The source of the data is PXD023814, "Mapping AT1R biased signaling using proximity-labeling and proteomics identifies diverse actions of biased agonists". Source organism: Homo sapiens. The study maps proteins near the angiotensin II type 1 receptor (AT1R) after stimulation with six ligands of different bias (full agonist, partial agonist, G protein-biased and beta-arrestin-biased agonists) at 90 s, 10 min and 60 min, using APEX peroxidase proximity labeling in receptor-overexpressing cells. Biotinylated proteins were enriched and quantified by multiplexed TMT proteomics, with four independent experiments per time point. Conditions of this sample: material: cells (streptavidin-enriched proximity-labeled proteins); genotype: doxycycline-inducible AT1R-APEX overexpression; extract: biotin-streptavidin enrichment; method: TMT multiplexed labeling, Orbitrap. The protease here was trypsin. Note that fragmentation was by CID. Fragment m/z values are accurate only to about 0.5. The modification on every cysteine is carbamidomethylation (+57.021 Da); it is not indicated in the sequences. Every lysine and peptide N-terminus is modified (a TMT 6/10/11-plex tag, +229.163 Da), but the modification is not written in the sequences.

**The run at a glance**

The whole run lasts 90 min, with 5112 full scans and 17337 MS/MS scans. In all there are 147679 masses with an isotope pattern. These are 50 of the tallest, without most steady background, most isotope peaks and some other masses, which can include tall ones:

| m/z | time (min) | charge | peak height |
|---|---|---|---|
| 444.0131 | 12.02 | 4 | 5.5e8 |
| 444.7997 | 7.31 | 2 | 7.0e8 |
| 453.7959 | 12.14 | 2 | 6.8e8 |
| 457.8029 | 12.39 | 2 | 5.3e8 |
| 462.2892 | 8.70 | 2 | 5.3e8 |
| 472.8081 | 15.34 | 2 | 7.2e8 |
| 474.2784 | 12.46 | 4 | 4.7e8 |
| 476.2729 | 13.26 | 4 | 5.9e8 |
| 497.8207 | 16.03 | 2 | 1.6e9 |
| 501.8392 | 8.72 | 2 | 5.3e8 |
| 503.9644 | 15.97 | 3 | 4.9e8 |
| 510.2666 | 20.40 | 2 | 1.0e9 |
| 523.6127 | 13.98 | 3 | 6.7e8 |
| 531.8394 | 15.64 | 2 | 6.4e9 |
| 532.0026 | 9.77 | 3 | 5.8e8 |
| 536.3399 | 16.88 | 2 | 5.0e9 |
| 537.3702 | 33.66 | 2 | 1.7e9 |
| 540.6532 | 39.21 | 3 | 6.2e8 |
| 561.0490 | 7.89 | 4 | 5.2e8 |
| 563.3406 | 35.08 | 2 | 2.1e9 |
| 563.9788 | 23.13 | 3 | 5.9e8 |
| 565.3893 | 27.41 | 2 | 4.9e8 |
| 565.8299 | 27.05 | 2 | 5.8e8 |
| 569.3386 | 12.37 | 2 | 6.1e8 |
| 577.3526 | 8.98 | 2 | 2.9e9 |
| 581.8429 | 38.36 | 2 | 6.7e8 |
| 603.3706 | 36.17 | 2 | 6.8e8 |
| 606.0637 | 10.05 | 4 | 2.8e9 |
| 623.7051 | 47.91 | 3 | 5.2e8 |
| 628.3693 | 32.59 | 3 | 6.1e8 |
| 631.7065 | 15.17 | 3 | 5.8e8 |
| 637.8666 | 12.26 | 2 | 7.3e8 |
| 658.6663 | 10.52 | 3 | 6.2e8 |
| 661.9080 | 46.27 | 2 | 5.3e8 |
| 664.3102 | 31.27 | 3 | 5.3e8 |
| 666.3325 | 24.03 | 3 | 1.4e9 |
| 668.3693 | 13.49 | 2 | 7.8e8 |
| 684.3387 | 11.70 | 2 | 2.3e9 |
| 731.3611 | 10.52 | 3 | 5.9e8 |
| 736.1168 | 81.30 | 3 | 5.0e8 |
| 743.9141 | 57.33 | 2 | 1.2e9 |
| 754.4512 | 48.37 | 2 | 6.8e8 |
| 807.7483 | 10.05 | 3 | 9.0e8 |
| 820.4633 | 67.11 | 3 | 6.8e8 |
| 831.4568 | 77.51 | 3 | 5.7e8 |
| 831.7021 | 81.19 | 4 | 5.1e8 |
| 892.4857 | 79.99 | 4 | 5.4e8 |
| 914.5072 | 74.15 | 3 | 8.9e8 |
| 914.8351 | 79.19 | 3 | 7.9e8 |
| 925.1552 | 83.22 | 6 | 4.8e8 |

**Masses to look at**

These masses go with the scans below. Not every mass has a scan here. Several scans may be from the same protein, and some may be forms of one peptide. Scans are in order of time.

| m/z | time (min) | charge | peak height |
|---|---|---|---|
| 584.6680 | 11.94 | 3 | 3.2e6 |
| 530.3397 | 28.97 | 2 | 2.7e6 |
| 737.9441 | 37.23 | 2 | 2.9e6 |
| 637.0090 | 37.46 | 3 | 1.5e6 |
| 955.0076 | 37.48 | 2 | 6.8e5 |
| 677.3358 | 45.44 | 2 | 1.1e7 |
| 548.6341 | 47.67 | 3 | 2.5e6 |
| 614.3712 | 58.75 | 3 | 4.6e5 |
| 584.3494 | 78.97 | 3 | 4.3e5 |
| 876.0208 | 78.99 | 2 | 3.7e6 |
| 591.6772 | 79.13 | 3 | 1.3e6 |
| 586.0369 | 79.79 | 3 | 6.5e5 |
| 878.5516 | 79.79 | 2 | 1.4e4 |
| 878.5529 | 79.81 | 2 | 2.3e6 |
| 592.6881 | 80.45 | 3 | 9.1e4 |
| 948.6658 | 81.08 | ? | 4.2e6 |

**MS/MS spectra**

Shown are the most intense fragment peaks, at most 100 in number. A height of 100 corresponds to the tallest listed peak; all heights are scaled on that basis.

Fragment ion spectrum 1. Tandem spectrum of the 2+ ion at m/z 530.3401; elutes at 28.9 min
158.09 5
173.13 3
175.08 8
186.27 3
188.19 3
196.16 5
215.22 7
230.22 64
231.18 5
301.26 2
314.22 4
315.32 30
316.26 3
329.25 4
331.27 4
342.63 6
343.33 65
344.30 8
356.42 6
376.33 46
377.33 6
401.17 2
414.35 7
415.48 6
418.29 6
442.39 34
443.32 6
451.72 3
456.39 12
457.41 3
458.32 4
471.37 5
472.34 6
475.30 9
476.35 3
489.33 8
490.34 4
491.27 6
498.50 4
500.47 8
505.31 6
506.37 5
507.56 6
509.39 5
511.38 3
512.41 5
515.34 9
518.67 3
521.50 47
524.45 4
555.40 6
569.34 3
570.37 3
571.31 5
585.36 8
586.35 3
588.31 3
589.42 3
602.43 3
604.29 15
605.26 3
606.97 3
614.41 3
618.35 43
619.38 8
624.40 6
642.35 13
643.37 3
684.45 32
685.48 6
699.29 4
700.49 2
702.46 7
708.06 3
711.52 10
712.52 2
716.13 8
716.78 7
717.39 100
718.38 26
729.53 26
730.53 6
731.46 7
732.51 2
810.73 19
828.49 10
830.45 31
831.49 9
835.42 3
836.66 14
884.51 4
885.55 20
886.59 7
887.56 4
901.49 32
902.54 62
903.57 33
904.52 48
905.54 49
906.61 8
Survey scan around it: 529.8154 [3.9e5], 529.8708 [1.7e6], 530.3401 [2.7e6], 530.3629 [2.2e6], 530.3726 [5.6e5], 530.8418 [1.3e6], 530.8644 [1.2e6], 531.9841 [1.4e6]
Top hit: LVSISVGR - very high
Protein: Sushi domain-containing protein 5 (SUSD5, O60279)
Annotation: y_1 (175.08), y_3-NH3 (314.22), a_1 (315.32), y_3 (331.27), b_1 (343.33), a_2 (414.35), y_4 (418.29), b_2 (442.39), b_2 13C (443.32), b_3-H2O (511.38), p-H2O^2 (521.50), y_6 (618.35), y_6 13C (619.38), b_4-H2O (624.40), b_4 (642.35), b_4 13C (643.37), b_5-H2O (711.52), b_5-H2O 13C (712.52), y_7 (717.39), y_7 13C (718.38), b_5 (729.53), b_5 13C (730.53), b_6 (828.49), b_7 (885.55), b_7 13C (886.59)

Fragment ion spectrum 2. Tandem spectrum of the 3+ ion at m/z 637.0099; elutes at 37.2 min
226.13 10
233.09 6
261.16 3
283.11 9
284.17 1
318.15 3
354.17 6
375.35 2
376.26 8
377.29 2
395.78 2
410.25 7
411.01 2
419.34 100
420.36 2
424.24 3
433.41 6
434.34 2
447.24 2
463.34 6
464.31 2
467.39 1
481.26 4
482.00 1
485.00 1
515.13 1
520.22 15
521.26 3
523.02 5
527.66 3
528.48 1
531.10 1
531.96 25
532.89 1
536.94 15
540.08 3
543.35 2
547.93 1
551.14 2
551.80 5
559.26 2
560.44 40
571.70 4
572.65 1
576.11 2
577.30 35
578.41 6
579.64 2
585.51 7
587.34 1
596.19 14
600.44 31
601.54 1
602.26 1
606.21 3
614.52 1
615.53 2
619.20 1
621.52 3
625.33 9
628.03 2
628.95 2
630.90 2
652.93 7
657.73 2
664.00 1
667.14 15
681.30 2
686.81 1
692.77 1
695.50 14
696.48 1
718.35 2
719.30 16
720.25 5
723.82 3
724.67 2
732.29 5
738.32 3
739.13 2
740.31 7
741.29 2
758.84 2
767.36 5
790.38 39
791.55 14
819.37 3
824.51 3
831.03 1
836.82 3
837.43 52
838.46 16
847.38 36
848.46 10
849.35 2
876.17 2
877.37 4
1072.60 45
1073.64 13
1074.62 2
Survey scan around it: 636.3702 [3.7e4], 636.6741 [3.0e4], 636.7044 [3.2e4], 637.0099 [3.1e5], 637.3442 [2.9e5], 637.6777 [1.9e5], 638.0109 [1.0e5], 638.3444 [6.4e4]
Top hit: MNMLAGPQPYGGSK - very high
Protein: 182 kDa tankyrase-1-binding protein (TNKS1BP1, Q9C0C2)
Annotation: y_1 (376.26), y_1 13C (377.29), y_6^2 (419.34), y_2 (463.34), y_2 13C (464.31), y_3 (520.22), y_3 13C (521.26), y_8^2 (531.96), b_8^2 (536.94), y_4-H2O (559.26), y_9^2 (560.44), y_4 (577.30), y_4 13C (578.41), y_10^2 (596.19), b_3 (606.21), b_10^2 (667.14), b_11^2 (695.50), b_4 (719.30), b_4 13C (720.25), b_12^2 (723.82), y_5 (740.31), y_5 13C (741.29), b_13^2 (767.36), b_5 (790.38), b_5 13C (791.55), y_6 (837.43), y_6 13C (838.46), b_6 (847.38), b_6 13C (848.46), b_8 (1072.60), b_8 13C (1073.64)

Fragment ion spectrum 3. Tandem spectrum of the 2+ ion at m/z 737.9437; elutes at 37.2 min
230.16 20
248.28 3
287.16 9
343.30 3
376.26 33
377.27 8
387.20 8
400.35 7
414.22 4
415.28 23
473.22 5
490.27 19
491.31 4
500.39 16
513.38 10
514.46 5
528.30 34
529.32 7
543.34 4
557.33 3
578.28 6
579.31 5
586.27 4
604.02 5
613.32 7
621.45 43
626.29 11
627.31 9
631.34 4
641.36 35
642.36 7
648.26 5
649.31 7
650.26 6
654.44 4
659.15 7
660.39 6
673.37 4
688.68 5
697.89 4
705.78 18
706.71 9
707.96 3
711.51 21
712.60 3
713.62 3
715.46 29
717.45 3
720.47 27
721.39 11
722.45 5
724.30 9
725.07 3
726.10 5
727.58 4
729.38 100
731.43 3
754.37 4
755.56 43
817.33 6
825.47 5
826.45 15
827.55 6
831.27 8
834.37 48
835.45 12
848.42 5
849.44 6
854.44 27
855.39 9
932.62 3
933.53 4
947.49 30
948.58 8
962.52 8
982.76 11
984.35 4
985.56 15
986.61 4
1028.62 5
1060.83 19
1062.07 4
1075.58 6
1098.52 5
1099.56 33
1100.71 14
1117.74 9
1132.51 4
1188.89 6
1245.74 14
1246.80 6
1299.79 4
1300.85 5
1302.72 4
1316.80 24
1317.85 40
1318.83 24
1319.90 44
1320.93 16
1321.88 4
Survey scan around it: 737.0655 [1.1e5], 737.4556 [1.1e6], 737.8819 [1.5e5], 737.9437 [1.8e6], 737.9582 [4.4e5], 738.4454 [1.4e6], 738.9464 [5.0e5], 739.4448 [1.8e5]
Top hit: GQLINVMNK - very high
Protein: Intersectin-2 (ITSN2, Q9NZM3)
Annotation: b_1 (287.16), y_1 (376.26), y_1 13C (377.27), a_2 (387.20), b_2 (415.28), y_2-NH3 (473.22), y_2 (490.27), y_2 13C (491.31), a_3 (500.39), b_3 (528.30), b_3 13C (529.32), y_3 (621.45), b_4 (641.36), b_4 13C (642.36), y_4 (720.47), y_4 13C (721.39), p-H2O^2 (729.38), b_5 (755.56), y_5-NH3 (817.33), a_6 (826.45), y_5 (834.37), y_5 13C (835.45), b_6 (854.44), b_6 13C (855.39), y_6 (947.49), y_6 13C (948.58), b_7 (985.56), b_7 13C (986.61), y_7 (1060.83), b_8 (1099.56), b_8 13C (1100.71)

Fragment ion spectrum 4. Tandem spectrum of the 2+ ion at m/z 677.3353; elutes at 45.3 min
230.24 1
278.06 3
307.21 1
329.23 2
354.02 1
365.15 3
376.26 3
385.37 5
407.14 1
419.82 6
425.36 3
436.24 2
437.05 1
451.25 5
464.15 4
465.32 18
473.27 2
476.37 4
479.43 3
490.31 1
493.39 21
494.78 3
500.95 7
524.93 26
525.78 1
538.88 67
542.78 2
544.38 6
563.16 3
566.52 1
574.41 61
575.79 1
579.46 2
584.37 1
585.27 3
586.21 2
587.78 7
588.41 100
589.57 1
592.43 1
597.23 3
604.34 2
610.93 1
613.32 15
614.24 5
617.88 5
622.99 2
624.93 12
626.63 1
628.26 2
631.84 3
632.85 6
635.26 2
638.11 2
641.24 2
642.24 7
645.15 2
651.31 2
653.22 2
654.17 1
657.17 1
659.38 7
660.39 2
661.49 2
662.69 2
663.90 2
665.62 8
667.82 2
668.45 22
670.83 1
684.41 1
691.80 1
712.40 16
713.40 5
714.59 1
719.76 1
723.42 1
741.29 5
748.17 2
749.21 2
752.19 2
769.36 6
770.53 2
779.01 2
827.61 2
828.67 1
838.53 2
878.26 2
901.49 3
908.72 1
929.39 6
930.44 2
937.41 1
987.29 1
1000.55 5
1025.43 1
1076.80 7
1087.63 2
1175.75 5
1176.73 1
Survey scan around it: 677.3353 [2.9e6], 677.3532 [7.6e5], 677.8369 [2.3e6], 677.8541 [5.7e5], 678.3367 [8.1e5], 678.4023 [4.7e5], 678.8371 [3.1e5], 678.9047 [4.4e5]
Top hit: VFHVGCFVC - very high
Protein: Thyroid receptor-interacting protein 6 (TRIP6, Q15654)
Annotation: y_2 (278.06), b_6^2 (465.32), b_2 (476.37), b_7^2 (538.88), b_8^2 (588.41), b_3 (613.32), b_3 13C (614.24), y_5 (642.24), p-H2O^2 (668.45), b_4 (712.40), b_4 13C (713.40), y_6 (741.29), b_5 (769.36), b_5 13C (770.53), y_7 (878.26), a_6 (901.49), b_6 (929.39), b_6 13C (930.44), b_8 (1175.75), b_8 13C (1176.73)

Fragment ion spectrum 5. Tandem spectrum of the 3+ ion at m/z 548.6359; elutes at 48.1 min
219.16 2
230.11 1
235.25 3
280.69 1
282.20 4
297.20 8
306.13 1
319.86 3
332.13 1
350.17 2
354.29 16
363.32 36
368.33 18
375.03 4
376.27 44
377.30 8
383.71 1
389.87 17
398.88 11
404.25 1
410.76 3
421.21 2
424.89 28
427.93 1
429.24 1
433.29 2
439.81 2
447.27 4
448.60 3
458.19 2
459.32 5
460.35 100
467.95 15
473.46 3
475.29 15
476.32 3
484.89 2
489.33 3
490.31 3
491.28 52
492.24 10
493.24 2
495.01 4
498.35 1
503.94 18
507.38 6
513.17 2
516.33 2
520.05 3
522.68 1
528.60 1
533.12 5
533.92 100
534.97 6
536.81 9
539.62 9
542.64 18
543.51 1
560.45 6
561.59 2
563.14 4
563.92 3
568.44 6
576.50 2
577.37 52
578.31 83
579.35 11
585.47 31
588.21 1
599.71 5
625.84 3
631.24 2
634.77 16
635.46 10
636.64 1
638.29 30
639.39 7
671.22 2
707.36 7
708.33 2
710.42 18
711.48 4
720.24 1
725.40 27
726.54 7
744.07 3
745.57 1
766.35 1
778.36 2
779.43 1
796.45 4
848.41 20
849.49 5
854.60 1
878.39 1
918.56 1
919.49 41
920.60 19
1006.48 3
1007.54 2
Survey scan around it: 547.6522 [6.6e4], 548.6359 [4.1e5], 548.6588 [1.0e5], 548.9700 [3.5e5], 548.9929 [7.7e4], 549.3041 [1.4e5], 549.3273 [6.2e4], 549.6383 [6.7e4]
Top hit: NYMPLAFSDK - very high
Protein: Dynactin subunit 4 (DCTN4, Q9UJW0)
Annotation: y_4^2 (363.32), b_4^2 (368.33), y_1 (376.27), y_1 13C (377.30), y_5-H2O^2 (389.87), y_5^2 (398.88), b_5^2 (424.89), b_6^2 (460.35), b_2-H2O (489.33), y_2 (491.28), y_2 13C (492.24), y_7^2 (503.94), b_2 (507.38), b_7^2 (533.92), p-H2O^3 (542.64), b_8^2 (577.37), y_3 (578.31), y_3 13C (579.35), b_9^2 (634.77), b_3 (638.29), b_3 13C (639.39), y_4 (725.40), y_4 13C (726.54), y_5-H2O (778.36), y_5-H2O 13C (779.43), y_5 (796.45), b_5 (848.41), b_5 13C (849.49), b_6 (919.49), b_6 13C (920.60), y_7 (1006.48), y_7 13C (1007.54)

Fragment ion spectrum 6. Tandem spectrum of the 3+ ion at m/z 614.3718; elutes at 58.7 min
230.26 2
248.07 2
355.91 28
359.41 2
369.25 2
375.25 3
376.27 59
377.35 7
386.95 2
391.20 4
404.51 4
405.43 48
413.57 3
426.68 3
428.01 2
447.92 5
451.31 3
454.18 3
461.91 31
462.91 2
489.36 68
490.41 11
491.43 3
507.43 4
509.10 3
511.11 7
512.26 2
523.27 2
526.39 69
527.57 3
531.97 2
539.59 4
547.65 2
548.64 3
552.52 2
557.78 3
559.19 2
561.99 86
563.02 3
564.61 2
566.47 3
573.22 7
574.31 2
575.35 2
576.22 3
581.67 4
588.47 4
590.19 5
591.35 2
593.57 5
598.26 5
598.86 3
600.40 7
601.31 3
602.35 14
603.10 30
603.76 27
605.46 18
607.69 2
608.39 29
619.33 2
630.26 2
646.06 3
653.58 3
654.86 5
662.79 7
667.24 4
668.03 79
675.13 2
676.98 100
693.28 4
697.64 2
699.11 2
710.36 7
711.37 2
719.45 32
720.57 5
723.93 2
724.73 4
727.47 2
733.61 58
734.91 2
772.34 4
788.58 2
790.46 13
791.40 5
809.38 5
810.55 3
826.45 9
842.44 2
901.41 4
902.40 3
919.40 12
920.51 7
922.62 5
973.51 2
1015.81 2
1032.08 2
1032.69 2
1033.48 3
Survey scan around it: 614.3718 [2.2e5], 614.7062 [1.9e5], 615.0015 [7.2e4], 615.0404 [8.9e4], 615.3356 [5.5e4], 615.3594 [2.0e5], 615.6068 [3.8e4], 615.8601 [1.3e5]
Top hit: LMVHVIEATELK - very high
Protein: Intersectin-2 (ITSN2, Q9NZM3)
Annotation: b_4^2 (355.91), y_1 (376.27), y_1 13C (377.35), b_5^2 (405.43), b_6^2 (461.91), y_2 (489.36), y_2 13C (490.41), b_7^2 (526.39), b_8^2 (561.99), y_8^2 (566.47), y_3-H2O (600.40), b_9-H2O^2 or b_9-NH3^2 (603.76), p-H2O^3 (608.39), b_10-H2O^2 (668.03), b_10^2 (676.98), b_4 (710.36), b_4 13C (711.37), y_4 (719.45), y_4 13C (720.57), b_11^2 (733.61), y_5 (790.46), b_5 (809.38), b_5 13C (810.55), y_6 (919.40), y_6 13C (920.51), b_6 (922.62)

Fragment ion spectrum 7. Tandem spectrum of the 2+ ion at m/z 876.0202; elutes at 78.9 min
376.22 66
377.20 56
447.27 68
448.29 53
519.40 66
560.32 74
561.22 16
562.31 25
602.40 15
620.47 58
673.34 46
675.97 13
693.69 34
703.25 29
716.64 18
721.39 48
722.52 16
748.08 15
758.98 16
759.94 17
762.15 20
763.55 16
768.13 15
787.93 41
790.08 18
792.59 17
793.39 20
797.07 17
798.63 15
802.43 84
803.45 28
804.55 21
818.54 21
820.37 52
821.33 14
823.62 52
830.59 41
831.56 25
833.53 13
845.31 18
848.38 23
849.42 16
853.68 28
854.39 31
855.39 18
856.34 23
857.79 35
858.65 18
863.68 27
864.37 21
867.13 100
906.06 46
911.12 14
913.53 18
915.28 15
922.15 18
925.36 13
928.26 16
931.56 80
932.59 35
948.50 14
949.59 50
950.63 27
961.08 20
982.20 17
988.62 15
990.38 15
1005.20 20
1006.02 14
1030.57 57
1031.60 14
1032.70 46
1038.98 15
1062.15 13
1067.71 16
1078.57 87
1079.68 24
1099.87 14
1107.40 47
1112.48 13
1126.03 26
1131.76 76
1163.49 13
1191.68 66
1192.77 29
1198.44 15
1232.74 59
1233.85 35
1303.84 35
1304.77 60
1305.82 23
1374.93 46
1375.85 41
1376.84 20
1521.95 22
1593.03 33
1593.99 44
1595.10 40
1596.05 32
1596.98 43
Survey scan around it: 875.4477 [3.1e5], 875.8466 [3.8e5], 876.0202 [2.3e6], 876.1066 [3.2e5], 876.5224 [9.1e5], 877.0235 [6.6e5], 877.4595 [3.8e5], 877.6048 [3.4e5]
Top hit: FAATTVEEILAK - very high
Protein: 182 kDa tankyrase-1-binding protein (TNKS1BP1, Q9C0C2)
Annotation: y_1 (376.22), y_2 (447.27), b_3 (519.40), y_3 (560.32), y_3 13C (561.22), b_4-H2O (602.40), b_4 (620.47), y_4 (673.34), b_5-H2O (703.25), b_5 (721.39), b_5 13C (722.52), y_5 (802.43), y_5 13C (803.45), b_6 (820.37), b_6 13C (821.33), p-H2O^2 (867.13), y_6-H2O (913.53), y_6 (931.56), y_6 13C (932.59), b_7 (949.59), b_7 13C (950.63), y_7 (1030.57), y_7 13C (1031.60), b_8 (1078.57), b_8 13C (1079.68), y_8 (1131.76), b_9 (1191.68), b_9 13C (1192.77), y_9 (1232.74), y_9 13C (1233.85), y_10 (1303.84), b_10 (1304.77), b_10 13C (1305.82), y_11 (1374.93)

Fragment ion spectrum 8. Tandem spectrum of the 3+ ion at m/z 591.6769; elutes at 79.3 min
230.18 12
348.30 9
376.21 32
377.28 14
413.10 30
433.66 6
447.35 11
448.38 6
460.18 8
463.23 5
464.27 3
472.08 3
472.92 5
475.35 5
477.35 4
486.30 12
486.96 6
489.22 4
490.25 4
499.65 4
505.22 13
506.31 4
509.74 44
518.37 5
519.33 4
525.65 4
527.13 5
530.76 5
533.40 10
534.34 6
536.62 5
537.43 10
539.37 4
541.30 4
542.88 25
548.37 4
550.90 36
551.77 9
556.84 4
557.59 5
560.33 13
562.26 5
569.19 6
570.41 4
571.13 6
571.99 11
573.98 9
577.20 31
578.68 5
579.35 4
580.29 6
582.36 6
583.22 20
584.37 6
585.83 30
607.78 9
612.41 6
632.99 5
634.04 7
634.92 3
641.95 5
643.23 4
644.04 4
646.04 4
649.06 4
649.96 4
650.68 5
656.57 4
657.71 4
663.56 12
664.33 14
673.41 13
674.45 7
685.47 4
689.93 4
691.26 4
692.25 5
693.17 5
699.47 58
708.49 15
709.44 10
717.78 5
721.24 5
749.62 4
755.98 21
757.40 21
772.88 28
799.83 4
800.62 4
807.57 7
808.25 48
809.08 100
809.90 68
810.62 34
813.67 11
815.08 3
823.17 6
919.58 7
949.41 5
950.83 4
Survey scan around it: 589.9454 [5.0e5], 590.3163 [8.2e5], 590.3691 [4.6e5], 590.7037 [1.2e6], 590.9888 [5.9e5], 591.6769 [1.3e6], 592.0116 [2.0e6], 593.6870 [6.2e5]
Compared with scan 7, this peptide measures about 21.98 Da heavier. The peaks in common include that scan's b_7, y_1, y_2, y_3 and y_4.
Top hit: FAATTVEEILAK + a sodium ion in place of a proton (+21.982 Da) (site open) - high
Protein: 182 kDa tankyrase-1-binding protein (TNKS1BP1, Q9C0C2)
Annotation: y_1 (376.21), y_2 (447.35), b_8^2 (550.90), y_3 (560.33), y_8^2 (577.20), p-H2O^3 (585.83), b_9^2 (607.78), y_10^2 (663.56), b_10^2 (664.33), y_4 (673.41), y_4 13C (674.45), b_7 (949.41)

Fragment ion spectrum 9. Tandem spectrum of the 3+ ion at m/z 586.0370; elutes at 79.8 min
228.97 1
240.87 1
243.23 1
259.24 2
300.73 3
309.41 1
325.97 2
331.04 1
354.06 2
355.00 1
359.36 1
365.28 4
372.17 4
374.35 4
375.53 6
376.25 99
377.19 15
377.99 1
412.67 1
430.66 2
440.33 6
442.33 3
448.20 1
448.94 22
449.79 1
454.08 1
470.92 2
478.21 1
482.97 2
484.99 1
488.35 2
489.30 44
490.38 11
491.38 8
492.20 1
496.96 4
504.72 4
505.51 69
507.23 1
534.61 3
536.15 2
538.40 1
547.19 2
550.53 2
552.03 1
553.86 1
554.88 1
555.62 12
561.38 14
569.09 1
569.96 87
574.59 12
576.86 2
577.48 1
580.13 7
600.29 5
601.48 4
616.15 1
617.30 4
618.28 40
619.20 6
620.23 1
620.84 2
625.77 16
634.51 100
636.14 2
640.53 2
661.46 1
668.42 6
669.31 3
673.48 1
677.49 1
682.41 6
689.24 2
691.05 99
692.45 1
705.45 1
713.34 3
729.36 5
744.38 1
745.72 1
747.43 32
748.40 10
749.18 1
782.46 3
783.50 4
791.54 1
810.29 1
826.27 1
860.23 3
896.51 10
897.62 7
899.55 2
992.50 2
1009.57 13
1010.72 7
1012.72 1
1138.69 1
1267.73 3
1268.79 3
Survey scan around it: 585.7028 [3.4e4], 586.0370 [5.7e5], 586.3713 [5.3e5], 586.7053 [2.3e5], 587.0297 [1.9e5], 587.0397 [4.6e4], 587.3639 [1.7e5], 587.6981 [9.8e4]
Top hit: IVILNNLEELK - very high
Protein: Pleckstrin homology-like domain family B member 2 (PHLDB2, Q86SQ0)
Annotation: y_4^2 (374.35), y_1 (376.25), y_1 13C (377.19), b_2 (442.33), b_6^2 (448.94), y_2 (489.30), y_2 13C (490.38), b_7^2 (505.51), b_8^2 (569.96), y_3-H2O (600.29), y_3 (618.28), y_3 13C (619.20), b_9-H2O^2 or b_9-NH3^2 (625.77), b_9^2 (634.51), b_4 (668.42), b_4 13C (669.31), b_10^2 (691.05), y_4-H2O (729.36), y_4 (747.43), y_4 13C (748.40), b_5 (782.46), b_6 (896.51), b_6 13C (897.62), b_7 (1009.57), b_7 13C (1010.72), b_9 (1267.73), b_9 13C (1268.79)

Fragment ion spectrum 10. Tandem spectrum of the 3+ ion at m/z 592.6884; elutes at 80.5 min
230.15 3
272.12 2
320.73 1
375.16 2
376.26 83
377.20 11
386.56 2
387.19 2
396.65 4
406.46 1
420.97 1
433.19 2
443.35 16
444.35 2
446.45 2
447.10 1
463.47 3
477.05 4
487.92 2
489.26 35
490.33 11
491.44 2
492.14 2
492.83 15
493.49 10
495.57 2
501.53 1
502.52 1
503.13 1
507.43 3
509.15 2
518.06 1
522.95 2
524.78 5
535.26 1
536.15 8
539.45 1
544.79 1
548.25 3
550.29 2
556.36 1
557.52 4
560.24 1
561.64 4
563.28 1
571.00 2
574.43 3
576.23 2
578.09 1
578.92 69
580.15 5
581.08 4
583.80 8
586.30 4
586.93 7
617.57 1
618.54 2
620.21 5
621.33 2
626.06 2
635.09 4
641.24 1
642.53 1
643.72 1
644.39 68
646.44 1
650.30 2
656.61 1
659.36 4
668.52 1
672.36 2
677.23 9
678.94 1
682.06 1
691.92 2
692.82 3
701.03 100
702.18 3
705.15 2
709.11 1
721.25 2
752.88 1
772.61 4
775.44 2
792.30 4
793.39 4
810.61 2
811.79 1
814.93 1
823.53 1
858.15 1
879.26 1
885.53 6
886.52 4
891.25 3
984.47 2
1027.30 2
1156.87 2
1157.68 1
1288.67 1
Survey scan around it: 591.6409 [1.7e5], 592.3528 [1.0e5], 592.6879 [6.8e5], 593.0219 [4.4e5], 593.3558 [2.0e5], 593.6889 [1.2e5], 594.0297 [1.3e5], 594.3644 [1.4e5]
Top hit: PANFLIVDGMLK - very high
Protein: Dual specificity protein kinase TTK (TTK, P33981)
Annotation: y_1 (376.26), y_1 13C (377.20), y_5^2 (396.65), b_6^2 (443.35), y_2 (489.26), y_2 13C (490.33), b_7^2 (492.83), b_9^2 (578.92), y_3 (620.21), y_3 13C (621.33), b_10^2 (644.39), y_4 (677.23), b_11-H2O^2 (691.92), b_11^2 (701.03), y_5 (792.30), b_6 (885.53), b_6 13C (886.52)

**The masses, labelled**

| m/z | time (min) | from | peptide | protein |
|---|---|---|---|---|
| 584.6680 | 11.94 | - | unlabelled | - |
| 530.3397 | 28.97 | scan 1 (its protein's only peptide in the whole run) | LVSISVGR | SUSD5 (rests on one peptide) |
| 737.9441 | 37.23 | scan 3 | GQLINVMNK | ITSN2 |
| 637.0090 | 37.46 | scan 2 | MNMLAGPQPYGGSK | TNKS1BP1 |
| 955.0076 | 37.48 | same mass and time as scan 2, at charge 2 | MNMLAGPQPYGGSK | TNKS1BP1 |
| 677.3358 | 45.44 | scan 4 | VFHVGCFVC | TRIP6 |
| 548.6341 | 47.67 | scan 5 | NYMPLAFSDK | DCTN4 |
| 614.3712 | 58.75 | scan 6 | LMVHVIEATELK | ITSN2 |
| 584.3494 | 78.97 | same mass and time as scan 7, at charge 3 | FAATTVEEILAK | TNKS1BP1 |
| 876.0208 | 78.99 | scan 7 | FAATTVEEILAK | TNKS1BP1 |
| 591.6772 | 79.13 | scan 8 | FAATTVEEILAK and a sodium ion in place of a proton (+21.982 Da), position not fixed by the fragments | TNKS1BP1 |
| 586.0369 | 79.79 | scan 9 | IVILNNLEELK | PHLDB2 |
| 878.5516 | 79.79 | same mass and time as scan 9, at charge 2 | IVILNNLEELK | PHLDB2 |
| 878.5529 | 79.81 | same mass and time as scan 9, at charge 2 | IVILNNLEELK | PHLDB2 |
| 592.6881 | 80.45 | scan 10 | PANFLIVDGMLK | TTK |
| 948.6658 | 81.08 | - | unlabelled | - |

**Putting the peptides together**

- Scans 2, 7 and 8: 2 peptides of 182 kDa tankyrase-1-binding protein (TNKS1BP1, Q9C0C2). These scans cover residues 81-94 and 156-167 of its 1729 residues.
- Scans 3 and 6: 2 peptides of Intersectin-2 (ITSN2, Q9NZM3). These scans cover residues 1151-1159 and 1571-1582 of its 1697 residues.